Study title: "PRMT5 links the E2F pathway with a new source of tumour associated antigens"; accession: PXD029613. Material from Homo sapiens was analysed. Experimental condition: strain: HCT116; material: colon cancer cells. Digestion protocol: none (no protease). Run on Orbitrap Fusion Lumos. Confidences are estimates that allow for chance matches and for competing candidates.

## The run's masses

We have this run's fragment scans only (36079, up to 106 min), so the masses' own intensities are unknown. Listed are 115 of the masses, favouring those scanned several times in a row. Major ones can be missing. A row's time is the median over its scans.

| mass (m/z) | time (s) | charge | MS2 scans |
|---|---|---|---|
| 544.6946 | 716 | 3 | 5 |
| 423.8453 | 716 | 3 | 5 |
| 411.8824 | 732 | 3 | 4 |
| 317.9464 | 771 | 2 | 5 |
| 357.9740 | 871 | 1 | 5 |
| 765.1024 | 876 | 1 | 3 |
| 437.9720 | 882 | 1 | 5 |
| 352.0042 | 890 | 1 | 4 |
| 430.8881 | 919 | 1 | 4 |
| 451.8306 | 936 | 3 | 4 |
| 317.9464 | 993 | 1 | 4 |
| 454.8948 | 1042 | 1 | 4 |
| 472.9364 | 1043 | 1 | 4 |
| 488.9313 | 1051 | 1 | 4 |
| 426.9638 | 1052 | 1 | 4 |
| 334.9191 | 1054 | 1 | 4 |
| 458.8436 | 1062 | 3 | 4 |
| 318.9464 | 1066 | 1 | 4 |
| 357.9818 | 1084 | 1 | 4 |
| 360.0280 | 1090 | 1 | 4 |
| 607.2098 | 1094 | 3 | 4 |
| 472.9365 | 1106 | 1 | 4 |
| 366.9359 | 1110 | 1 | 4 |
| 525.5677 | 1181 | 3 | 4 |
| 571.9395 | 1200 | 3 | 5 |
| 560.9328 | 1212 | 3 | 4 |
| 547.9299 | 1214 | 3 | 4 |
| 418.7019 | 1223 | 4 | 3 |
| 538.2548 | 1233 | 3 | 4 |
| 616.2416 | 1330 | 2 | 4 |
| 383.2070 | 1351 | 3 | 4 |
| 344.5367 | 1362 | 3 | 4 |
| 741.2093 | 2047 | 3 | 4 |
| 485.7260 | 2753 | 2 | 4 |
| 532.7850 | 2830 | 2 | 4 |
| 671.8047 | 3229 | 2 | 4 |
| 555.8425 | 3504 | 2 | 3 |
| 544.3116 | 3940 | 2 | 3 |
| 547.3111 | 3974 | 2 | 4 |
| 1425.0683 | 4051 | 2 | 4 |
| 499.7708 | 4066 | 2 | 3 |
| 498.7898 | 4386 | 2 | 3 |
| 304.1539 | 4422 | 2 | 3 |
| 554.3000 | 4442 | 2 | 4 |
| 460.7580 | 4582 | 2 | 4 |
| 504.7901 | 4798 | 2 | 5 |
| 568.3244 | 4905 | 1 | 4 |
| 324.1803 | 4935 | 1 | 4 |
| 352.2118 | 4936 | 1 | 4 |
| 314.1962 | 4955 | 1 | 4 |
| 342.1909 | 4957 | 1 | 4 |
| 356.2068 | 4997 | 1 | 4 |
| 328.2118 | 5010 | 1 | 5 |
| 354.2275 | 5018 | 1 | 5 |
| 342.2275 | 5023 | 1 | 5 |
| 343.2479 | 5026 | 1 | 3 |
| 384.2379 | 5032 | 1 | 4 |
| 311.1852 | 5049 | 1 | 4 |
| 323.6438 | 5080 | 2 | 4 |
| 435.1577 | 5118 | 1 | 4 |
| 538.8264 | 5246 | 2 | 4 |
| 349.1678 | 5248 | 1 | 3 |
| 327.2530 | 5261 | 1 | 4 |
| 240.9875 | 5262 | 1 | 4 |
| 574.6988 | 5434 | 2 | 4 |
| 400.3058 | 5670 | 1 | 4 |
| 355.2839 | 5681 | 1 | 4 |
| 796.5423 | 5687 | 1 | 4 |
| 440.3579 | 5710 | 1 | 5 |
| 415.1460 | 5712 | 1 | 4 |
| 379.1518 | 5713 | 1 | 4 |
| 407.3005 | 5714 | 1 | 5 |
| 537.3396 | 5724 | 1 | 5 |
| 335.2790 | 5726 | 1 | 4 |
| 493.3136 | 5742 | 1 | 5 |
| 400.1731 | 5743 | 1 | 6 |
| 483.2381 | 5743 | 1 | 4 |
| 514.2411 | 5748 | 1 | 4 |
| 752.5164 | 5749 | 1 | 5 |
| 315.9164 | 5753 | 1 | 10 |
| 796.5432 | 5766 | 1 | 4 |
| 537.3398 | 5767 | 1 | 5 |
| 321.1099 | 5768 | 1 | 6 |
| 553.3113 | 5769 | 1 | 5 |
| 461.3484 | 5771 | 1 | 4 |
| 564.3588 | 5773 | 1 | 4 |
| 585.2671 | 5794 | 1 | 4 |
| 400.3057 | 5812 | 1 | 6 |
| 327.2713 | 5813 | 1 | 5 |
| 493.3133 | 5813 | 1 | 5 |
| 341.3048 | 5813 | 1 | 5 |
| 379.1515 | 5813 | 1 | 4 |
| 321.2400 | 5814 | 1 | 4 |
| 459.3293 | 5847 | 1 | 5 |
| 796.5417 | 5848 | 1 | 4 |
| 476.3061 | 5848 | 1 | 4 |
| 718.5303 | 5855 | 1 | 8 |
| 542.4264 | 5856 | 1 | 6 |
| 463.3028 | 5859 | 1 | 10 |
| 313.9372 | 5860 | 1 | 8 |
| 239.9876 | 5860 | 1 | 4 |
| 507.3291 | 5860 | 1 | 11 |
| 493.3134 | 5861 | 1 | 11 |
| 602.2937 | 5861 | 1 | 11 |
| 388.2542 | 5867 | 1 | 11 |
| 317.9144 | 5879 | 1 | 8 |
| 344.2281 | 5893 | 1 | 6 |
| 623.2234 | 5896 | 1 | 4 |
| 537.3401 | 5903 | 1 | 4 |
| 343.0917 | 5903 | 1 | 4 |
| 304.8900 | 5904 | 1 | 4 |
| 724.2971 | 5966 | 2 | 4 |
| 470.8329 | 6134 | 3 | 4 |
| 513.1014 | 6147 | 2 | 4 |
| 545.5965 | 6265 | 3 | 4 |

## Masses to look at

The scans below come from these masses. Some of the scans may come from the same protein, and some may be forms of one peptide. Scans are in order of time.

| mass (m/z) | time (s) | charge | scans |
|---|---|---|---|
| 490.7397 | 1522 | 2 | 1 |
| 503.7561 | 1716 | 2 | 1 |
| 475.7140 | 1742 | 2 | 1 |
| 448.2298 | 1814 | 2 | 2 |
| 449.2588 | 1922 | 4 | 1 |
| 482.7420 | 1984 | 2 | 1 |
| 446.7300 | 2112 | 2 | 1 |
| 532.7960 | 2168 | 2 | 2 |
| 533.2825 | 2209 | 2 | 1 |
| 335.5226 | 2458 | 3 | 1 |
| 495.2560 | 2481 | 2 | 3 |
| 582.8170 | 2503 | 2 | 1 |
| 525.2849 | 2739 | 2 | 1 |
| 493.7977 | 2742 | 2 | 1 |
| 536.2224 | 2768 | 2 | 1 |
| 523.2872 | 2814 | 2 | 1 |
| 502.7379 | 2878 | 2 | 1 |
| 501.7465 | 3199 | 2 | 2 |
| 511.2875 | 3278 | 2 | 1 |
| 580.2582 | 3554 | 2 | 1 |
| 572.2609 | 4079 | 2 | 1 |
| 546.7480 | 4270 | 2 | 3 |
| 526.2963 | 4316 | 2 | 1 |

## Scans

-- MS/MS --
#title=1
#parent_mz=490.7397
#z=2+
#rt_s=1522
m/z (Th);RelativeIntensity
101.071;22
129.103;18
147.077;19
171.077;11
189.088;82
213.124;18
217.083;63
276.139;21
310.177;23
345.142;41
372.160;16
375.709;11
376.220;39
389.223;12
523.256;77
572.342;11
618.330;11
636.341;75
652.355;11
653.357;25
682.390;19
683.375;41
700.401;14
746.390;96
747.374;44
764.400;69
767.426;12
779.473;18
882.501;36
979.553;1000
Interpretation: SEQIM[+15.9949]KTGA
Match probability: 99%
Protein: Apoptosis regulator BAX (BAX, Q07812)
Identified fragments: 746.390 is y7-H2O+ | 189.088 is a2+ | 523.256 is y5+ | 636.341 is y6+ | 764.400 is y7+ | 217.083 is b2+ | 747.374 is y7-NH3+ | 345.142 is b3+ | 376.220 is y4+ | 101.071 is Q immonium | 147.077 is y2+ | 700.401 is y7-CH4SO+ | 389.223 is internal IM[+15.9949]K | 618.330 is y6-H2O+ | 572.342 is y6-CH4SO+

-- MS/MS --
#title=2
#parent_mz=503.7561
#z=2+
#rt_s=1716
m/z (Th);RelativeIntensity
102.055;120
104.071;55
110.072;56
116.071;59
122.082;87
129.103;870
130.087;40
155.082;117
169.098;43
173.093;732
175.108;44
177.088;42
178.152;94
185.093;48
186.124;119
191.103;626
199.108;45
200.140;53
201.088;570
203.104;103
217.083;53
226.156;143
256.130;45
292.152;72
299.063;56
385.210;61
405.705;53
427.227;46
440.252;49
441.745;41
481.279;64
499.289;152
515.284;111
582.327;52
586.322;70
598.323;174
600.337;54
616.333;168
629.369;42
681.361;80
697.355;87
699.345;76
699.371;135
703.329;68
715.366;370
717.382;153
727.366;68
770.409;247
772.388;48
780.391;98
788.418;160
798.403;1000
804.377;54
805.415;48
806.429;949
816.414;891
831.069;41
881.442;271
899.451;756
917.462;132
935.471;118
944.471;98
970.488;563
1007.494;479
Interpretation: AEGKISETTA
Match probability: 99%
Protein: ATP-dependent 6-phosphofructokinase, liver type (PFKL, P17858)
Identified fragments: 798.403 is b8-H2O+ | 806.429 is y8+ | 816.414 is b8+ | 899.451 is b9-H2O+ | 173.093 is a2+ | 191.103 is y2+ | 201.088 is b2+ | 715.366 is b7+ | 788.418 is y8-H2O+ | 499.289 is b5+ | 917.462 is b9+ | 102.055 is E immonium | 186.124 is internal GK | 935.471 is y9+ | 203.104 is internal TT | 697.355 is b7-H2O+ | 292.152 is y3+ | 586.322 is b6+ | 481.279 is b5-H2O+ | 217.083 is internal SE | 185.093 is internal TT-H2O | 175.108 is internal TT-CO

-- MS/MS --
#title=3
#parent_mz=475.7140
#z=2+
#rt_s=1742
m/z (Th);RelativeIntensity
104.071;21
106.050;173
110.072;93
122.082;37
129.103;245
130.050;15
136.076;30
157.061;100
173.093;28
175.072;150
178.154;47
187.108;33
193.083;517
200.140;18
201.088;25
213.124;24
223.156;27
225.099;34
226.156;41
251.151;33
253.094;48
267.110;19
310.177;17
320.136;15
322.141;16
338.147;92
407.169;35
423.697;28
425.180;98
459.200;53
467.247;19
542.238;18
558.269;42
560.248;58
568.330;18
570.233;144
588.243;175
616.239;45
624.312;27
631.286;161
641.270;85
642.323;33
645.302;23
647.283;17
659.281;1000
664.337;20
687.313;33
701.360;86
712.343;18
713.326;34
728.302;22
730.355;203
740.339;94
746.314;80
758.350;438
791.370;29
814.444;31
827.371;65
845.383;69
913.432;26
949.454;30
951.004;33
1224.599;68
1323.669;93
Interpretation: AEHSYAVSS
Match probability: 99%
Protein: Zinc finger and BTB domain-containing protein 38 (ZBTB38, Q8NAP3)
Identified fragments: 659.281 is b6+ | 193.083 is y2+ | 758.350 is b7+ | 730.355 is a7+ | 588.243 is b5+ | 106.050 is y1+ | 631.286 is a6+ | 175.072 is y2-H2O+ | 570.233 is b5-H2O+ | 425.180 is b4+ | 740.339 is b7-H2O+ | 110.072 is H immonium | 338.147 is b3+ | 641.270 is b6-H2O+ | 845.383 is b8+ | 827.371 is b8-H2O+ | 560.248 is a5+ | 459.200 is internal HSYA | 407.169 is b4-H2O+ | 225.099 is internal HS | 187.108 is internal VS | 136.076 is Y immonium | 173.093 is a2+ | 201.088 is b2+ | 267.110 is internal EH | 322.141 is internal SYA | 320.136 is b3-H2O+

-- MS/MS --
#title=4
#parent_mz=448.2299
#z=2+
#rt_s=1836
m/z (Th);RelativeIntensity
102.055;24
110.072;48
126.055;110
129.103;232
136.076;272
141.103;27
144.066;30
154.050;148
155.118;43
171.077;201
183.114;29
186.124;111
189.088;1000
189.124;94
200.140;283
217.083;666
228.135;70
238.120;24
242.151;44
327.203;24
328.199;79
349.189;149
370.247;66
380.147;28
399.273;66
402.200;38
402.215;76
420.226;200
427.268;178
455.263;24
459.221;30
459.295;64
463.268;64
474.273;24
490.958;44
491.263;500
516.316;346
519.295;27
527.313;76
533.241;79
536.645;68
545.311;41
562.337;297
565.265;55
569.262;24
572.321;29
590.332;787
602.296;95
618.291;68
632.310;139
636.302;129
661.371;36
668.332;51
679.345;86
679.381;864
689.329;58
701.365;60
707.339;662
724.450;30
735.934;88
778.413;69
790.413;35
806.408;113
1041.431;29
Interpretation: SEYGKAAVA
Match probability: 99%
Protein: Gamma-soluble NSF attachment protein (NAPG, Q99747)
Identified fragments: 189.088 is a2+ | 679.381 is y7+ | 217.083 is b2+ | 707.339 is b7+ | 516.316 is y6+ | 200.140 is internal KA | 136.076 is Y immonium | 420.226 is internal YGKA | 349.189 is internal YGK | 636.302 is b6+ | 806.408 is b8+ | 186.124 is internal GK | 189.124 is y2+ | 679.345 is a7+ | 328.199 is internal GKAA | 778.413 is a8+ | 618.291 is b6-H2O+ | 370.247 is internal KAAV | 459.295 is y5+ | 689.329 is b7-H2O+ | 565.265 is b5+ | 242.151 is y3-H2O+ | 790.413 is y8-H2O+ | 380.147 is b3+ | 102.055 is E immonium

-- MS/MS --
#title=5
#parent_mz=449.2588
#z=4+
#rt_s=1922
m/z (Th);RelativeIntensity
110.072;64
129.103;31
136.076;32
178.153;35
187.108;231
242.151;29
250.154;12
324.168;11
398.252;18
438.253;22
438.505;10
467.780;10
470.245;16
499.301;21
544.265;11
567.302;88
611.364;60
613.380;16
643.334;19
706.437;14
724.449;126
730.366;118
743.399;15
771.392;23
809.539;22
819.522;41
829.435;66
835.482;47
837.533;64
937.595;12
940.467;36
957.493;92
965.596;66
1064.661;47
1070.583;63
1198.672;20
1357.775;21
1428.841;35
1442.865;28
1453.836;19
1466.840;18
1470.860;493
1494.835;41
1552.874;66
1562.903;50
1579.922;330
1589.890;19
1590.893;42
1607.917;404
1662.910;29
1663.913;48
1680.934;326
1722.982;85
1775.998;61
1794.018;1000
Interpretation: no peptide assigned

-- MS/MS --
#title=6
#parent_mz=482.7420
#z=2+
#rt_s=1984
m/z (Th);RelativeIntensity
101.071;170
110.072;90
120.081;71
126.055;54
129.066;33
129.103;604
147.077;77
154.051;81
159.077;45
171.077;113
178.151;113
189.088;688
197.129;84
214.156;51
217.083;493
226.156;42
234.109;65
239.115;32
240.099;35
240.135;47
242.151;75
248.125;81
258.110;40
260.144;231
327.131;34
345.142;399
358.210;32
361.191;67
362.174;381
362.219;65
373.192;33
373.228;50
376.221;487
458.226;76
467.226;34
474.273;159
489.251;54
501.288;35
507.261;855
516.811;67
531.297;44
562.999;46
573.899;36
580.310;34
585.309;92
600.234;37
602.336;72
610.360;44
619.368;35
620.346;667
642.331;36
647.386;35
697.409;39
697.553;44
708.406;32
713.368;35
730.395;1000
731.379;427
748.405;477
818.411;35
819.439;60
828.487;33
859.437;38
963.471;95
Compared with scan 1, this peptide measures about 16.00 Da lighter. Recurring here: scan 1's b2+, b3+, y2+ and y4+. Shifted by that mass: that scan's y5+ to 507.261, y6+ to 620.346, y7+ to 748.405.
Interpretation: SEQIMKTGA
Match probability: 99%
Protein: Apoptosis regulator BAX (BAX, Q07812)
Identified fragments: 730.395 is y7-H2O+ | 507.261 is y5+ | 189.088 is a2+ | 620.346 is y6+ | 217.083 is b2+ | 376.221 is y4+ | 748.405 is y7+ | 731.379 is y7-NH3+ | 345.142 is b3+ | 260.144 is internal MK | 101.071 is Q immonium | 474.273 is internal IMKT | 248.125 is y3+ | 147.077 is y2+ | 458.226 is b4+ | 242.151 is internal QI | 602.336 is y6-H2O+ | 361.191 is internal MKT | 489.251 is y5-H2O+ | 214.156 is internal QI-CO | 373.228 is internal IMK | 159.077 is internal TG | 258.110 is internal EQ | 859.437 is y8-H2O+ | 818.411 is b7+ | 501.288 is internal QIMK | 240.099 is internal EQ-H2O | 327.131 is b3-H2O+ | 129.066 is y2-H2O+ | 373.192 is internal QIM | 358.210 is y4-H2O+

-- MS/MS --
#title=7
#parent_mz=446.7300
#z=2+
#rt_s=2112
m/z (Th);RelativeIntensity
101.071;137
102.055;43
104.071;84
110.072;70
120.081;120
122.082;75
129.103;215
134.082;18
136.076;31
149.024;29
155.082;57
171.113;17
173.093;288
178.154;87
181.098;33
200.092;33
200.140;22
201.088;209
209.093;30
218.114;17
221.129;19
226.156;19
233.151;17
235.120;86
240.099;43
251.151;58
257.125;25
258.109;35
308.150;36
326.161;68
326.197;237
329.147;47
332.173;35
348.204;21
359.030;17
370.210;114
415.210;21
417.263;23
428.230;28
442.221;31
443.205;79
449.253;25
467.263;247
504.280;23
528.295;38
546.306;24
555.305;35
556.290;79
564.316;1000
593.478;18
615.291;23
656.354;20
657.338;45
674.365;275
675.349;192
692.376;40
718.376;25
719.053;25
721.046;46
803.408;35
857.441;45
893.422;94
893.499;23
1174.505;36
Interpretation: AEQPPHLT
Match probability: 99%
Protein: Phosphoserine phosphatase (PSPH, P78330)
Identified fragments: 564.316 is y5+ | 173.093 is a2+ | 674.365 is y6-H2O+ | 467.263 is y4+ | 201.088 is b2+ | 675.349 is y6-NH3+ | 101.071 is Q immonium | 370.210 is y3+ | 235.120 is internal PH | 110.072 is H immonium | 251.151 is internal HL | 329.147 is b3+ | 102.055 is y1-H2O+ | 240.099 is internal EQ-H2O | 692.376 is y6+ | 803.408 is y7-H2O+ | 258.109 is internal EQ | 332.173 is internal PPH | 449.253 is y4-H2O+ | 546.306 is y5-H2O+ | 348.204 is internal PHL | 233.151 is y2+

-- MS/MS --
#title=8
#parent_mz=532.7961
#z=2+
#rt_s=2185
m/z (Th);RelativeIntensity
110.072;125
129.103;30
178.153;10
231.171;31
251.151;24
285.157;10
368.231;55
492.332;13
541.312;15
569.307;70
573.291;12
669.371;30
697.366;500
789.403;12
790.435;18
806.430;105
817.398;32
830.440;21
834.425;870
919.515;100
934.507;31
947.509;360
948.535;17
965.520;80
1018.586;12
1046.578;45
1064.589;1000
Interpretation: RESPVQHLV
Match probability: 90%
Close rivals: RPDSLQHVL [5%]
Protein: RNA polymerase II-associated protein 1 (RPAP1, Q9BWH6)
Identified fragments for the leading candidate: 1064.589 is precursor+ | 834.425 is b7+ | 697.366 is b6+ | 947.509 is b8+ | 110.072 is H immonium | 806.430 is a7+ | 919.515 is a8+ | 569.307 is b5+ | 368.231 is y3+ | 817.398 is b7-NH3+ | 231.171 is y2+ | 669.371 is a6+ | 251.151 is internal HL | 541.312 is a5+ | 285.157 is b5++

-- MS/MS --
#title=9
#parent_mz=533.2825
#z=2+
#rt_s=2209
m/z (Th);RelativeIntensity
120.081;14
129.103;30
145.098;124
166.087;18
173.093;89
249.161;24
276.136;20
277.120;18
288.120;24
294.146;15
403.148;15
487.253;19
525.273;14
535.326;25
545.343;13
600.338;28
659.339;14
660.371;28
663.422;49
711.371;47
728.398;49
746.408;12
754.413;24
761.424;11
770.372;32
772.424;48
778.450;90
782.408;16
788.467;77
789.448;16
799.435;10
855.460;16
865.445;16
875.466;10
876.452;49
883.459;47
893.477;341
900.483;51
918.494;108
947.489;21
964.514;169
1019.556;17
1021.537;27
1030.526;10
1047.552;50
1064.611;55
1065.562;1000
Interpretation: TADDKKLQF
Match probability: 99%
Protein: Transcription factor BTF3 (BTF3, P20290)
Identified fragments: 1065.562 is precursor+ | 893.477 is y7+ | 964.514 is y8+ | 145.098 is a2+ | 778.450 is y6+ | 173.093 is b2+ | 900.483 is b8+ | 663.422 is y5+ | 876.452 is y7-NH3+ | 772.424 is b7+ | 883.459 is b8-NH3+ | 535.326 is y4+ | 754.413 is b7-H2O+ | 288.120 is b3+ | 947.489 is y8-NH3+ | 276.136 is y2-H2O+ | 487.253 is internal DDKK | 277.120 is y2-NH3+ | 166.087 is y1+ | 403.148 is b4+ | 294.146 is y2+ | 659.339 is b6+ | 120.081 is F immonium | 761.424 is y6-NH3+ | 875.466 is y7-H2O+

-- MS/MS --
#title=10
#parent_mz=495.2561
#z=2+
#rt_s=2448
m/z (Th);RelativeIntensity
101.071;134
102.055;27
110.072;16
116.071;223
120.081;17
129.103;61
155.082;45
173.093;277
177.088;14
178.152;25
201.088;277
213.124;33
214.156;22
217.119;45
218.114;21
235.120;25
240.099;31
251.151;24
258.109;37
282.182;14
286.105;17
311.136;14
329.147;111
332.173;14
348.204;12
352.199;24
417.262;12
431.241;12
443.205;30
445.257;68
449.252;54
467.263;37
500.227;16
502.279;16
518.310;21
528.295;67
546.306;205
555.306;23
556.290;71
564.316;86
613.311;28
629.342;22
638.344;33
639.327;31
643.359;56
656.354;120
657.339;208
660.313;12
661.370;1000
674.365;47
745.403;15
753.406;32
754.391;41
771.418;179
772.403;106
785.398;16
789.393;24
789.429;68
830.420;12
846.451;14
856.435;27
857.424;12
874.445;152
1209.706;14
Compared with scan 7, the neutral mass is about 97.05 Da heavier. Shared peaks include that scan's b2+ and b3+. Moved by the same mass: scan 7's y3+ to 467.263 (y4+ here), y4+ to 564.316 (y5+ here), y5+ to 661.370 (y6+ here), y6+ to 789.429 (y7+ here).
Interpretation: AEQPPHLTP
Match probability: 99%
Protein: Phosphoserine phosphatase (PSPH, P78330)
Identified fragments: 661.370 is y6+ | 173.093 is a2+ | 201.088 is b2+ | 116.071 is y1+ | 546.306 is y5-H2O+ | 771.418 is y7-H2O+ | 874.445 is b8+ | 101.071 is Q immonium | 329.147 is b3+ | 772.403 is y7-NH3+ | 564.316 is y5+ | 789.429 is y7+ | 445.257 is internal PPHL | 643.359 is y6-H2O+ | 449.252 is y4-H2O+ | 217.119 is y2+ | 258.109 is internal EQ | 467.263 is y4+ | 240.099 is internal EQ-H2O | 102.055 is E immonium | 856.435 is b8-H2O+ | 235.120 is internal PH | 251.151 is internal HL | 352.199 is internal HLT | 110.072 is H immonium | 332.173 is internal PPH | 311.136 is b3-H2O+ | 846.451 is a8+ | 348.204 is internal PHL | 857.424 is b8-NH3+ | 660.313 is b6+

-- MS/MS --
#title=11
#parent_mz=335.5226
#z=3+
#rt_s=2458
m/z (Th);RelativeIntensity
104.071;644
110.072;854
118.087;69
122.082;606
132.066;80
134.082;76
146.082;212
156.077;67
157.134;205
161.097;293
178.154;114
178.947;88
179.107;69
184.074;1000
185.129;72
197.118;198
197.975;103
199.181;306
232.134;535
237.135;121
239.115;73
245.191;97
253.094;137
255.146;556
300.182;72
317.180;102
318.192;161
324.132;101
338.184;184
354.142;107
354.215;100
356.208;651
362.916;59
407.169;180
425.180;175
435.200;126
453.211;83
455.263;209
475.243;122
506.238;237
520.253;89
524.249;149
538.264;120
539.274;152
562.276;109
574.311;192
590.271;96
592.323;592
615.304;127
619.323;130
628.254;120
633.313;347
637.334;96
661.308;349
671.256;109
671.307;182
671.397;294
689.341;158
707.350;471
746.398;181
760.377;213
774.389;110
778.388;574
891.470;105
Interpretation: LLADHTVHV
Match probability: 99%
Protein: Rho GTPase-activating protein 11A (ARHGAP11A, Q6P4F7) (or a close relative)
Identified fragments: 110.072 is H immonium | 592.323 is y5+ | 778.388 is y7+ | 255.146 is y2+ | 707.350 is y6+ | 199.181 is a2+ | 760.377 is y7-H2O+ | 455.263 is y4+ | 574.311 is y5-H2O+ | 338.184 is internal HTV | 425.180 is internal ADHT | 689.341 is y6-H2O+ | 475.243 is internal HTVH | 237.135 is y2-H2O+ | 354.142 is internal DHT | 891.470 is y8+ | 324.132 is internal ADH | 354.215 is y3+ | 453.211 is internal DHTV | 118.087 is y1+

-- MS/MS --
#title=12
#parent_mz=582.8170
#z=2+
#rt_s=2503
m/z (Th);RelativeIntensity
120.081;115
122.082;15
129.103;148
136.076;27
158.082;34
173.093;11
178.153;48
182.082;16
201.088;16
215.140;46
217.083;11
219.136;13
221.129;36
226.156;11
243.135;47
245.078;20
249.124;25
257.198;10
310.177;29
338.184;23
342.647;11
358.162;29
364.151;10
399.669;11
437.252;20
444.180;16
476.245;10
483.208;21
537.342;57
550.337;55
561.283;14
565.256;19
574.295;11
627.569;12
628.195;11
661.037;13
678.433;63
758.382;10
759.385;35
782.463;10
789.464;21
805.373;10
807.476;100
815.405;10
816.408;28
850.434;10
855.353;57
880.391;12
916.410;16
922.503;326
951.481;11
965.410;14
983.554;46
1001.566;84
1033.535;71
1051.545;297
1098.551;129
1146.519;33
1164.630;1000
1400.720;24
Interpretation: IEDEKLVRY
Match probability: 99%
Protein: Branched-chain alpha-ketoacid dehydrogenase kinase (BCKDK, O14874)
Identified fragments: 1164.630 is precursor+ | 922.503 is y7+ | 1051.545 is y8+ | 807.476 is y6+ | 1033.535 is y8-H2O+ | 678.433 is y5+ | 550.337 is y4+ | 243.135 is b2+ | 215.140 is a2+ | 983.554 is b8+ | 358.162 is b3+ | 136.076 is Y immonium | 338.184 is y2+ | 789.464 is y6-H2O+ | 437.252 is y3+ | 182.082 is y1+

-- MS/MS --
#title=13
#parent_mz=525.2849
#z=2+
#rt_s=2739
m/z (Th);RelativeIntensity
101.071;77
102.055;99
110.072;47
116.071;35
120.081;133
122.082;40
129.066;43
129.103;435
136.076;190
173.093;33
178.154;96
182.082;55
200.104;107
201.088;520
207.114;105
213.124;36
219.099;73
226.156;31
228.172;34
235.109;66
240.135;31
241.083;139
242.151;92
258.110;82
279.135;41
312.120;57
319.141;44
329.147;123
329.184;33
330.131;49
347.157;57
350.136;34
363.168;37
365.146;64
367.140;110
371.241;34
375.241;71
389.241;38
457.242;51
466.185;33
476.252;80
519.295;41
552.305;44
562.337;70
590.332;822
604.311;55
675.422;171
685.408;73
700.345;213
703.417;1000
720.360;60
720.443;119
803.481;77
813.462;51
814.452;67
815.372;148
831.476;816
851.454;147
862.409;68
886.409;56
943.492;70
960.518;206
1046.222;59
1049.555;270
Interpretation: KVFSGALQEA
Match probability: 99%
Protein: Protein BTG2 (BTG2, P78543)
Identified fragments: 703.417 is b7+ | 590.332 is b6+ | 831.476 is b8+ | 201.088 is y2-H2O+ | 960.518 is b9+ | 675.422 is a7+ | 120.081 is F immonium | 329.147 is y3-H2O+ | 207.114 is internal FS-CO | 102.055 is E immonium | 242.151 is internal LQ | 258.110 is internal QE | 101.071 is Q immonium | 803.481 is a8+ | 219.099 is y2+ | 685.408 is b7-H2O+ | 375.241 is b3+ | 943.492 is b9-NH3+ | 562.337 is a6+ | 814.452 is b8-NH3+ | 235.109 is internal FS | 347.157 is y3+ | 813.462 is b8-H2O+ | 330.131 is y3-NH3+ | 129.066 is internal GA | 519.295 is b5+ | 363.168 is internal FSGA | 228.172 is b2+ | 329.184 is internal SGAL

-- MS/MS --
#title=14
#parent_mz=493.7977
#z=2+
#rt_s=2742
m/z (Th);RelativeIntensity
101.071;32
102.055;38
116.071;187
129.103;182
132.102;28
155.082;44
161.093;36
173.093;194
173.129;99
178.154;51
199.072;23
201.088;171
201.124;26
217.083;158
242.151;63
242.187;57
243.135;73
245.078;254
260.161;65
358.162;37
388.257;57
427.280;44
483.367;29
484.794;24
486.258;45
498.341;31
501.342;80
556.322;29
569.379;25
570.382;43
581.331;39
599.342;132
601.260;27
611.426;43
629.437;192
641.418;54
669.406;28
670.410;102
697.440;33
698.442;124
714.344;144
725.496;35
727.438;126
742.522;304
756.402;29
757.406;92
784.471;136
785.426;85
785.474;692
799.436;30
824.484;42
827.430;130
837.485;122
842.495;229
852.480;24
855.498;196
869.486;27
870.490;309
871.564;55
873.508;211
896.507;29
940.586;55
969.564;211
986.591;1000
Interpretation: DELKLKQL
Match probability: 99%
Protein: Tyrosine-protein kinase Fer (FER, P16591)
Identified fragments: 986.591 is precursor+ | 742.522 is y6+ | 245.078 is b2+ | 855.498 is b7+ | 629.437 is y5+ | 217.083 is a2+ | 599.342 is b5+ | 727.438 is b6+ | 837.485 is b7-H2O+ | 501.342 is y4+ | 243.135 is y2-NH3+ | 260.161 is y2+ | 242.151 is y2-H2O+ | 388.257 is y3+ | 871.564 is y7+ | 486.258 is b4+ | 427.280 is y7-H2O++ | 581.331 is b5-H2O+ | 102.055 is E immonium | 358.162 is b3+ | 725.496 is y6-NH3+ | 101.071 is Q immonium | 498.341 is internal KLKQ | 483.367 is internal LKLK | 132.102 is y1+ | 484.794 is precursor-H2O++

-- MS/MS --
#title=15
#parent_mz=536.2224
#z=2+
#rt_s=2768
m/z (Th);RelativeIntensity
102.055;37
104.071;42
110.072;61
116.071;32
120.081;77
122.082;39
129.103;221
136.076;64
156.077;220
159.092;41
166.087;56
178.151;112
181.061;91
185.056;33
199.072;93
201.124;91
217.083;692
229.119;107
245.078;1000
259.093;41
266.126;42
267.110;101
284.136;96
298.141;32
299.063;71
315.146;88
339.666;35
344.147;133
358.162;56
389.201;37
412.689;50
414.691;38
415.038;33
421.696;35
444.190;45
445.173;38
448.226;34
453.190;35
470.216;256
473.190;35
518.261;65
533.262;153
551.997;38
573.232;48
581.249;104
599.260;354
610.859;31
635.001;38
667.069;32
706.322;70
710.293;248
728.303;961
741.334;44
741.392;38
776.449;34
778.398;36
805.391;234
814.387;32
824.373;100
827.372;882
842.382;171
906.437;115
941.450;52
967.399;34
Interpretation: DEVEEWQH
Match probability: 99%
Protein: Ezrin (EZR, P15311)
Identified fragments: 245.078 is b2+ | 728.303 is y5+ | 827.372 is y6+ | 217.083 is a2+ | 599.260 is y4+ | 470.216 is y3+ | 710.293 is y5-H2O+ | 156.077 is y1+ | 344.147 is b3+ | 229.119 is internal EV | 581.249 is y4-H2O+ | 267.110 is y2-NH3+ | 284.136 is y2+ | 201.124 is internal EV-CO | 315.146 is internal WQ | 110.072 is H immonium | 358.162 is internal EVE | 573.232 is internal EEWQ | 444.190 is internal EWQ | 266.126 is y2-H2O+ | 159.092 is W immonium | 259.093 is internal EE | 445.173 is internal EEW | 102.055 is E immonium | 453.190 is y3-NH3+ | 473.190 is b4+

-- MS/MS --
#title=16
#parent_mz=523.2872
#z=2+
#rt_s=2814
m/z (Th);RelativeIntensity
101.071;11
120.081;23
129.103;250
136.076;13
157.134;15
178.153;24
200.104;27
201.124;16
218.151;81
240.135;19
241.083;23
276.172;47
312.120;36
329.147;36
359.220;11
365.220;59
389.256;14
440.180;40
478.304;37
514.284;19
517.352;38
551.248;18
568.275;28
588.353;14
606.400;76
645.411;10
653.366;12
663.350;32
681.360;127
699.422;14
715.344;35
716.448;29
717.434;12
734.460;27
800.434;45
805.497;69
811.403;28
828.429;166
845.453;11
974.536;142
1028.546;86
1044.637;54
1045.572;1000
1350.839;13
Interpretation: [-17.0265]-QEAQKIFKA
Match probability: 99%
Protein: AP-2 complex subunit alpha-1 (AP2A1, O95782)
Identified fragments: 1045.572 is precursor+ | 828.429 is b7+ | 681.360 is b6+ | 218.151 is y2+ | 606.400 is y5+ | 805.497 is y7+ | 365.220 is y3+ | 800.434 is a7+ | 440.180 is b4+ | 517.352 is internal KIFK | 478.304 is y4+ | 329.147 is internal EAQ | 312.120 is b3+ | 663.350 is b6-H2O+ | 568.275 is b5+ | 811.403 is b7-NH3+ | 734.460 is y6+ | 120.081 is F immonium | 241.083 is b2+ | 514.284 is precursor-H2O++ | 551.248 is b5-NH3+ | 201.124 is y2-NH3+ | 389.256 is internal KIF | 717.434 is y6-NH3+ | 653.366 is a6+ | 359.220 is y6-NH3++ | 101.071 is Q immonium

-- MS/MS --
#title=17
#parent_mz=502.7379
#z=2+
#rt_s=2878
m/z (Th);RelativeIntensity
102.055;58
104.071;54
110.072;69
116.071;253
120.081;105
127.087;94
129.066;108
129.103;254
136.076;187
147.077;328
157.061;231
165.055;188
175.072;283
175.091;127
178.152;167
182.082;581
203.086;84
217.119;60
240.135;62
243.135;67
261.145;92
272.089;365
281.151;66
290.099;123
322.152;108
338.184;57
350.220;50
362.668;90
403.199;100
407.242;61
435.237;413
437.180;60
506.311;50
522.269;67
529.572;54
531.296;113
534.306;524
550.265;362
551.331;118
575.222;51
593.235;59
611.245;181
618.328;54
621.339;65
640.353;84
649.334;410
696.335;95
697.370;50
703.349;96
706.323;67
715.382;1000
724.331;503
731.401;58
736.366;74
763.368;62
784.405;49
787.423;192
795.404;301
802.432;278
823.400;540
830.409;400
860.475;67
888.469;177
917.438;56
Interpretation: SSDPSHLVY
Match probability: 99%
Protein: Golgi-associated kinase 1A (GASK1A, Q9UFP1)
Identified fragments: 715.382 is y6+ | 182.082 is y1+ | 823.400 is b8+ | 534.306 is internal PSHLV | 724.331 is b7+ | 435.237 is internal PSHL | 830.409 is y7+ | 272.089 is b3-H2O+ | 147.077 is a2+ | 795.404 is a8+ | 175.072 is b2+ | 157.061 is b2-H2O+ | 136.076 is Y immonium | 611.245 is b6+ | 290.099 is b3+ | 531.296 is y4+ | 322.152 is internal PSH | 403.199 is b8-H2O++ | 696.335 is a7+ | 362.668 is b7++ | 110.072 is H immonium | 706.323 is b7-H2O+ | 281.151 is y2+ | 437.180 is internal DPSH | 593.235 is b6-H2O+ | 338.184 is internal SHL | 917.438 is y8+ | 618.328 is y5+ | 350.220 is internal HLV | 697.370 is y6-H2O+

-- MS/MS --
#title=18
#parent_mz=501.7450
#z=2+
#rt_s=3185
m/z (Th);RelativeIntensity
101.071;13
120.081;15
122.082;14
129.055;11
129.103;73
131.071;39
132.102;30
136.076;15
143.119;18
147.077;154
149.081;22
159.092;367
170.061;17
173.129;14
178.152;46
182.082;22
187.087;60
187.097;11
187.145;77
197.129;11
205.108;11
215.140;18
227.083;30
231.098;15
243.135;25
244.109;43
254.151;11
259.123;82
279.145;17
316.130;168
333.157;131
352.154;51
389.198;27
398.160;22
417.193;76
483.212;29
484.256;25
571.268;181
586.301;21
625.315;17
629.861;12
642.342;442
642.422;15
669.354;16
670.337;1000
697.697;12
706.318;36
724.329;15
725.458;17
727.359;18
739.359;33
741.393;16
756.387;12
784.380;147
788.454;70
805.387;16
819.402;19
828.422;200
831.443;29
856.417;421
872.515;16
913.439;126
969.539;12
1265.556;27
Interpretation: REMPGVWGA
Match probability: 99%
Protein: Cip1-interacting zinc finger protein (CIZ1, Q9ULV3)
Identified fragments: 670.337 is b6+ | 642.342 is a6+ | 856.417 is b7+ | 159.092 is W immonium | 828.422 is a7+ | 571.268 is b5+ | 147.077 is y2+ | 333.157 is y3+ | 913.439 is b8+ | 417.193 is b3+ | 244.109 is internal WG | 389.198 is a3+ | 586.301 is y6+ | 254.151 is internal PGV

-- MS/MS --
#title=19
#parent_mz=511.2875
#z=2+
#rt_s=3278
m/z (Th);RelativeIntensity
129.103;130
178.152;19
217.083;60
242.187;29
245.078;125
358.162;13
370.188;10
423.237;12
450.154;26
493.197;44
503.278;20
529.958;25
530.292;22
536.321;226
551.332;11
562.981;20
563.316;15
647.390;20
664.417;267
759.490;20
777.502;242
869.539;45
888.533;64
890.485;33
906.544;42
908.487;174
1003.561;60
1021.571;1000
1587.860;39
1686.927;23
Interpretation: DELKTFRL
Match probability: 95%
Protein: M-phase inducer phosphatase 2 (CDC25B, P30305)
Identified fragments: 1021.571 is precursor+ | 664.417 is y5+ | 777.502 is y6+ | 536.321 is y4+ | 245.078 is b2+ | 888.533 is y7-H2O+ | 217.083 is a2+ | 906.544 is y7+ | 647.390 is y5-NH3+ | 759.490 is y6-H2O+ | 358.162 is b3+

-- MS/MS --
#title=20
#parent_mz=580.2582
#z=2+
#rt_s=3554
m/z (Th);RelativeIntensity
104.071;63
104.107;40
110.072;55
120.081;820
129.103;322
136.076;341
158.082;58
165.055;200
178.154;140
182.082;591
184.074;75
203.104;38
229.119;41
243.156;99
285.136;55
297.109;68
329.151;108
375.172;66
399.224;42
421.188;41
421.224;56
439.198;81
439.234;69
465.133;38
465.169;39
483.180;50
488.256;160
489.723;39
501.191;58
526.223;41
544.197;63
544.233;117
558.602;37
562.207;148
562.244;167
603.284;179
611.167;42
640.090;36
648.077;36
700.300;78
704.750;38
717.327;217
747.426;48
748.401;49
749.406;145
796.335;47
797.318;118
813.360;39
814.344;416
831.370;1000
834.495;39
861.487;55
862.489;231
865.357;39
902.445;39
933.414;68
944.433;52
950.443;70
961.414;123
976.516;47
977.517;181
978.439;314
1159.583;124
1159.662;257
Interpretation: KMDLDNNFY
Match probability: 99%
Protein: Zinc finger and BTB domain-containing protein 38 (ZBTB38, Q8NAP3)
Identified fragments: 831.370 is b7+ | 120.081 is F immonium | 182.082 is y1+ | 814.344 is b7-NH3+ | 136.076 is Y immonium | 978.439 is b8+ | 717.327 is b6+ | 603.284 is b5+ | 488.256 is b4+ | 961.414 is b8-NH3+ | 329.151 is y2+ | 700.300 is b6-NH3+ | 950.443 is a8+ | 375.172 is b3+ | 229.119 is internal DL | 489.723 is b8++ | 813.360 is b7-H2O+

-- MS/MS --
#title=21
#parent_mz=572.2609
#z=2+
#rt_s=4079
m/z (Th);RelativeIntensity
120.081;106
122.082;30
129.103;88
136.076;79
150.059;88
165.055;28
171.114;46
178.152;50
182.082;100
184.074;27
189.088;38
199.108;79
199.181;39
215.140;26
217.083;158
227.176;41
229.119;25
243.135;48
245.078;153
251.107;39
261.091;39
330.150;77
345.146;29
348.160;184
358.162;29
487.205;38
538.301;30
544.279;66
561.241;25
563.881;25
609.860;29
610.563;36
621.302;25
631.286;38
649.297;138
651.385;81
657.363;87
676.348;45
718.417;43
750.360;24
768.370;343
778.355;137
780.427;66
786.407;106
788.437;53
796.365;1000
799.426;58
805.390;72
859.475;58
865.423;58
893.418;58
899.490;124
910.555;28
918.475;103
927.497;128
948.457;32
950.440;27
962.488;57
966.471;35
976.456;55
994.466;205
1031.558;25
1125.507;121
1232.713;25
Interpretation: EERSFFPTM
Match probability: 99%
Protein: Proline-rich protein 12 (PRR12, Q9ULL5)
Identified fragments: 796.365 is b6+ | 768.370 is a6+ | 994.466 is b8+ | 348.160 is y3+ | 649.297 is b5+ | 778.355 is b6-H2O+ | 120.081 is F immonium | 150.059 is y1+ | 330.150 is y3-H2O+ | 893.418 is b7+ | 865.423 is a7+ | 976.456 is b8-H2O+ | 251.107 is y2+ | 631.286 is b5-H2O+ | 966.471 is a8+ | 621.302 is a5+
Likely co-fragmented peptide: SEFELLRSY, charge 2, m/z 572.29; its peaks: 182.082 is y1+ | 217.083 is b2+ | 538.301 is y4+ | 651.385 is y5+ | 780.427 is y6+ | 927.497 is y7+

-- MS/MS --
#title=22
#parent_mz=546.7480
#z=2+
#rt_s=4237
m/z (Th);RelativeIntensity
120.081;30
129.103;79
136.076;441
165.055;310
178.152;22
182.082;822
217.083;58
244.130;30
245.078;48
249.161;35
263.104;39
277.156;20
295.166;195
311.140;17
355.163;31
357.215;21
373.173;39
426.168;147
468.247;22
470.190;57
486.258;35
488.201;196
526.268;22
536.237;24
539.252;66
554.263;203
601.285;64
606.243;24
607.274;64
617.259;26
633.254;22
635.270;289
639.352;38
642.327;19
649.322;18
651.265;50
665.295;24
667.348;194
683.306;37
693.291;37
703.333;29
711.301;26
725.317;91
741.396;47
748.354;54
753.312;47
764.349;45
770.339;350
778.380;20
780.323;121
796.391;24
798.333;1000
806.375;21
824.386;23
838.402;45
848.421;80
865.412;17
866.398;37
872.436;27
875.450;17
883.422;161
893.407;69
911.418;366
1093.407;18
Interpretation: DEKDFYLY
Match probability: 99%
Protein: ATP-dependent RNA helicase DDX24 (DDX24, Q9GZR7)
Identified fragments: 798.333 is b6+ | 182.082 is y1+ | 136.076 is Y immonium | 911.418 is b7+ | 770.339 is a6+ | 635.270 is b5+ | 554.263 is internal KDFY | 488.201 is b4+ | 295.166 is y2+ | 883.422 is a7+ | 426.168 is internal DFY | 780.323 is b6-H2O+ | 848.421 is y6+ | 893.407 is b7-H2O+ | 539.252 is internal DFYL | 607.274 is a5+ | 217.083 is a2+ | 470.190 is b4-H2O+ | 245.078 is b2+ | 373.173 is b3+ | 263.104 is internal DF | 355.163 is b3-H2O+ | 120.081 is F immonium | 244.130 is internal KD | 617.259 is b5-H2O+ | 277.156 is y2-H2O+ | 311.140 is internal FY

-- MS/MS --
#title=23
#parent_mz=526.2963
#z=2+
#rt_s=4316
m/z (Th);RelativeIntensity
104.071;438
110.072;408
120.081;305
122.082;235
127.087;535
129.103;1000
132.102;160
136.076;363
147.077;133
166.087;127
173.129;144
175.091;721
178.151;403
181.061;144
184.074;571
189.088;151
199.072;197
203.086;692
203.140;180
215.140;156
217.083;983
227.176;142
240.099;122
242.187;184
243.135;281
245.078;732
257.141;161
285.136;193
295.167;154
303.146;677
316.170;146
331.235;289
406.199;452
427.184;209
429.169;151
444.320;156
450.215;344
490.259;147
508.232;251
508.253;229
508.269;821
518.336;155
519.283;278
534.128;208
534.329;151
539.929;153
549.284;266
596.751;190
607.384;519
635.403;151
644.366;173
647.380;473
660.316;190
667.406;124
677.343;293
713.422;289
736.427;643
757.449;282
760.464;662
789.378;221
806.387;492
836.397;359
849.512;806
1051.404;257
Interpretation: AMLEYLKIA
Match probability: 99%
Protein: Ezrin (EZR, P15311)
Identified fragments: 849.512 is y7+ | 175.091 is a2+ | 203.086 is b2+ | 736.427 is y6+ | 607.384 is y5+ | 406.199 is internal LEY | 136.076 is Y immonium | 331.235 is y3+ | 519.283 is internal LEYL | 203.140 is y2+ | 444.320 is y4+ | 518.336 is internal YLKI | 316.170 is b3+
Likely co-fragmented peptide: DEEQVFHF, charge 2, m/z 525.73; its peaks: 166.087 is y1+ | 245.078 is b2+ | 303.146 is y2+ | 450.215 is y3+ | 549.284 is y4+ | 677.343 is y5+ | 806.387 is y6+

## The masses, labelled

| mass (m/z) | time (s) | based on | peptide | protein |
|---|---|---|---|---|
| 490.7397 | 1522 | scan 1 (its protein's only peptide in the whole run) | SEQIM[+15.9949]KTGA | BAX (rests on one peptide) |
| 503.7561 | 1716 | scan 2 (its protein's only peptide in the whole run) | AEGKISETTA | PFKL (rests on one peptide) |
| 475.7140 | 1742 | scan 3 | AEHSYAVSS | ZBTB38 |
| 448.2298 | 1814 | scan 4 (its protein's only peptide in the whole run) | SEYGKAAVA | NAPG (rests on one peptide) |
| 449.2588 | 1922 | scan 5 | unlabelled | - |
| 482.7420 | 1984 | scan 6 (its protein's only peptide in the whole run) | SEQIMKTGA | BAX (rests on one peptide) |
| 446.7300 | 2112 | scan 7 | AEQPPHLT | PSPH |
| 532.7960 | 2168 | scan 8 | RESPVQHLV | RPAP1 |
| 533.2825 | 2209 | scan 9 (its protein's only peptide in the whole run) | TADDKKLQF | BTF3 (rests on one peptide) |
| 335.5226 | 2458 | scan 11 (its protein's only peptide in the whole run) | LLADHTVHV | ARHGAP11A (or a close relative) (rests on one peptide) |
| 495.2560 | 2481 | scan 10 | AEQPPHLTP | PSPH |
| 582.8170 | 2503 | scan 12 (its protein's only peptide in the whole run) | IEDEKLVRY | BCKDK (rests on one peptide) |
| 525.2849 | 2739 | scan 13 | KVFSGALQEA | BTG2 |
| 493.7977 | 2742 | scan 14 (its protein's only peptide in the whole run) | DELKLKQL | FER (rests on one peptide) |
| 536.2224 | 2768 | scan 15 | DEVEEWQH | EZR |
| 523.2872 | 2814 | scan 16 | [-17.0265]-QEAQKIFKA | AP2A1 |
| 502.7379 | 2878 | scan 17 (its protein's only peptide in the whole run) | SSDPSHLVY | GASK1A (rests on one peptide) |
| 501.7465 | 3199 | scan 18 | REMPGVWGA | CIZ1 |
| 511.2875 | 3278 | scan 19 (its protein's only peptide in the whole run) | DELKTFRL | CDC25B (rests on one peptide) |
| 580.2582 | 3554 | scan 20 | KMDLDNNFY | ZBTB38 |
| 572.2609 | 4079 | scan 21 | EERSFFPTM | PRR12 |
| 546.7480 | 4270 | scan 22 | DEKDFYLY | DDX24 |
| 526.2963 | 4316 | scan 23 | AMLEYLKIA | EZR |

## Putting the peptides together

- Scans 3 and 20: 2 peptides of Zinc finger and BTB domain-containing protein 38 (ZBTB38, Q8NAP3). These scans cover residues 219-227 and 661-669 of its 1195 residues.
- Scans 7 and 10: 2 peptides of Phosphoserine phosphatase (PSPH, P78330). These scans cover residues 81-89 of its 225 residues.
- Scans 15 and 23: 2 peptides of Ezrin (EZR, P15311). These scans cover residues 187-195 and 440-447 of its 586 residues.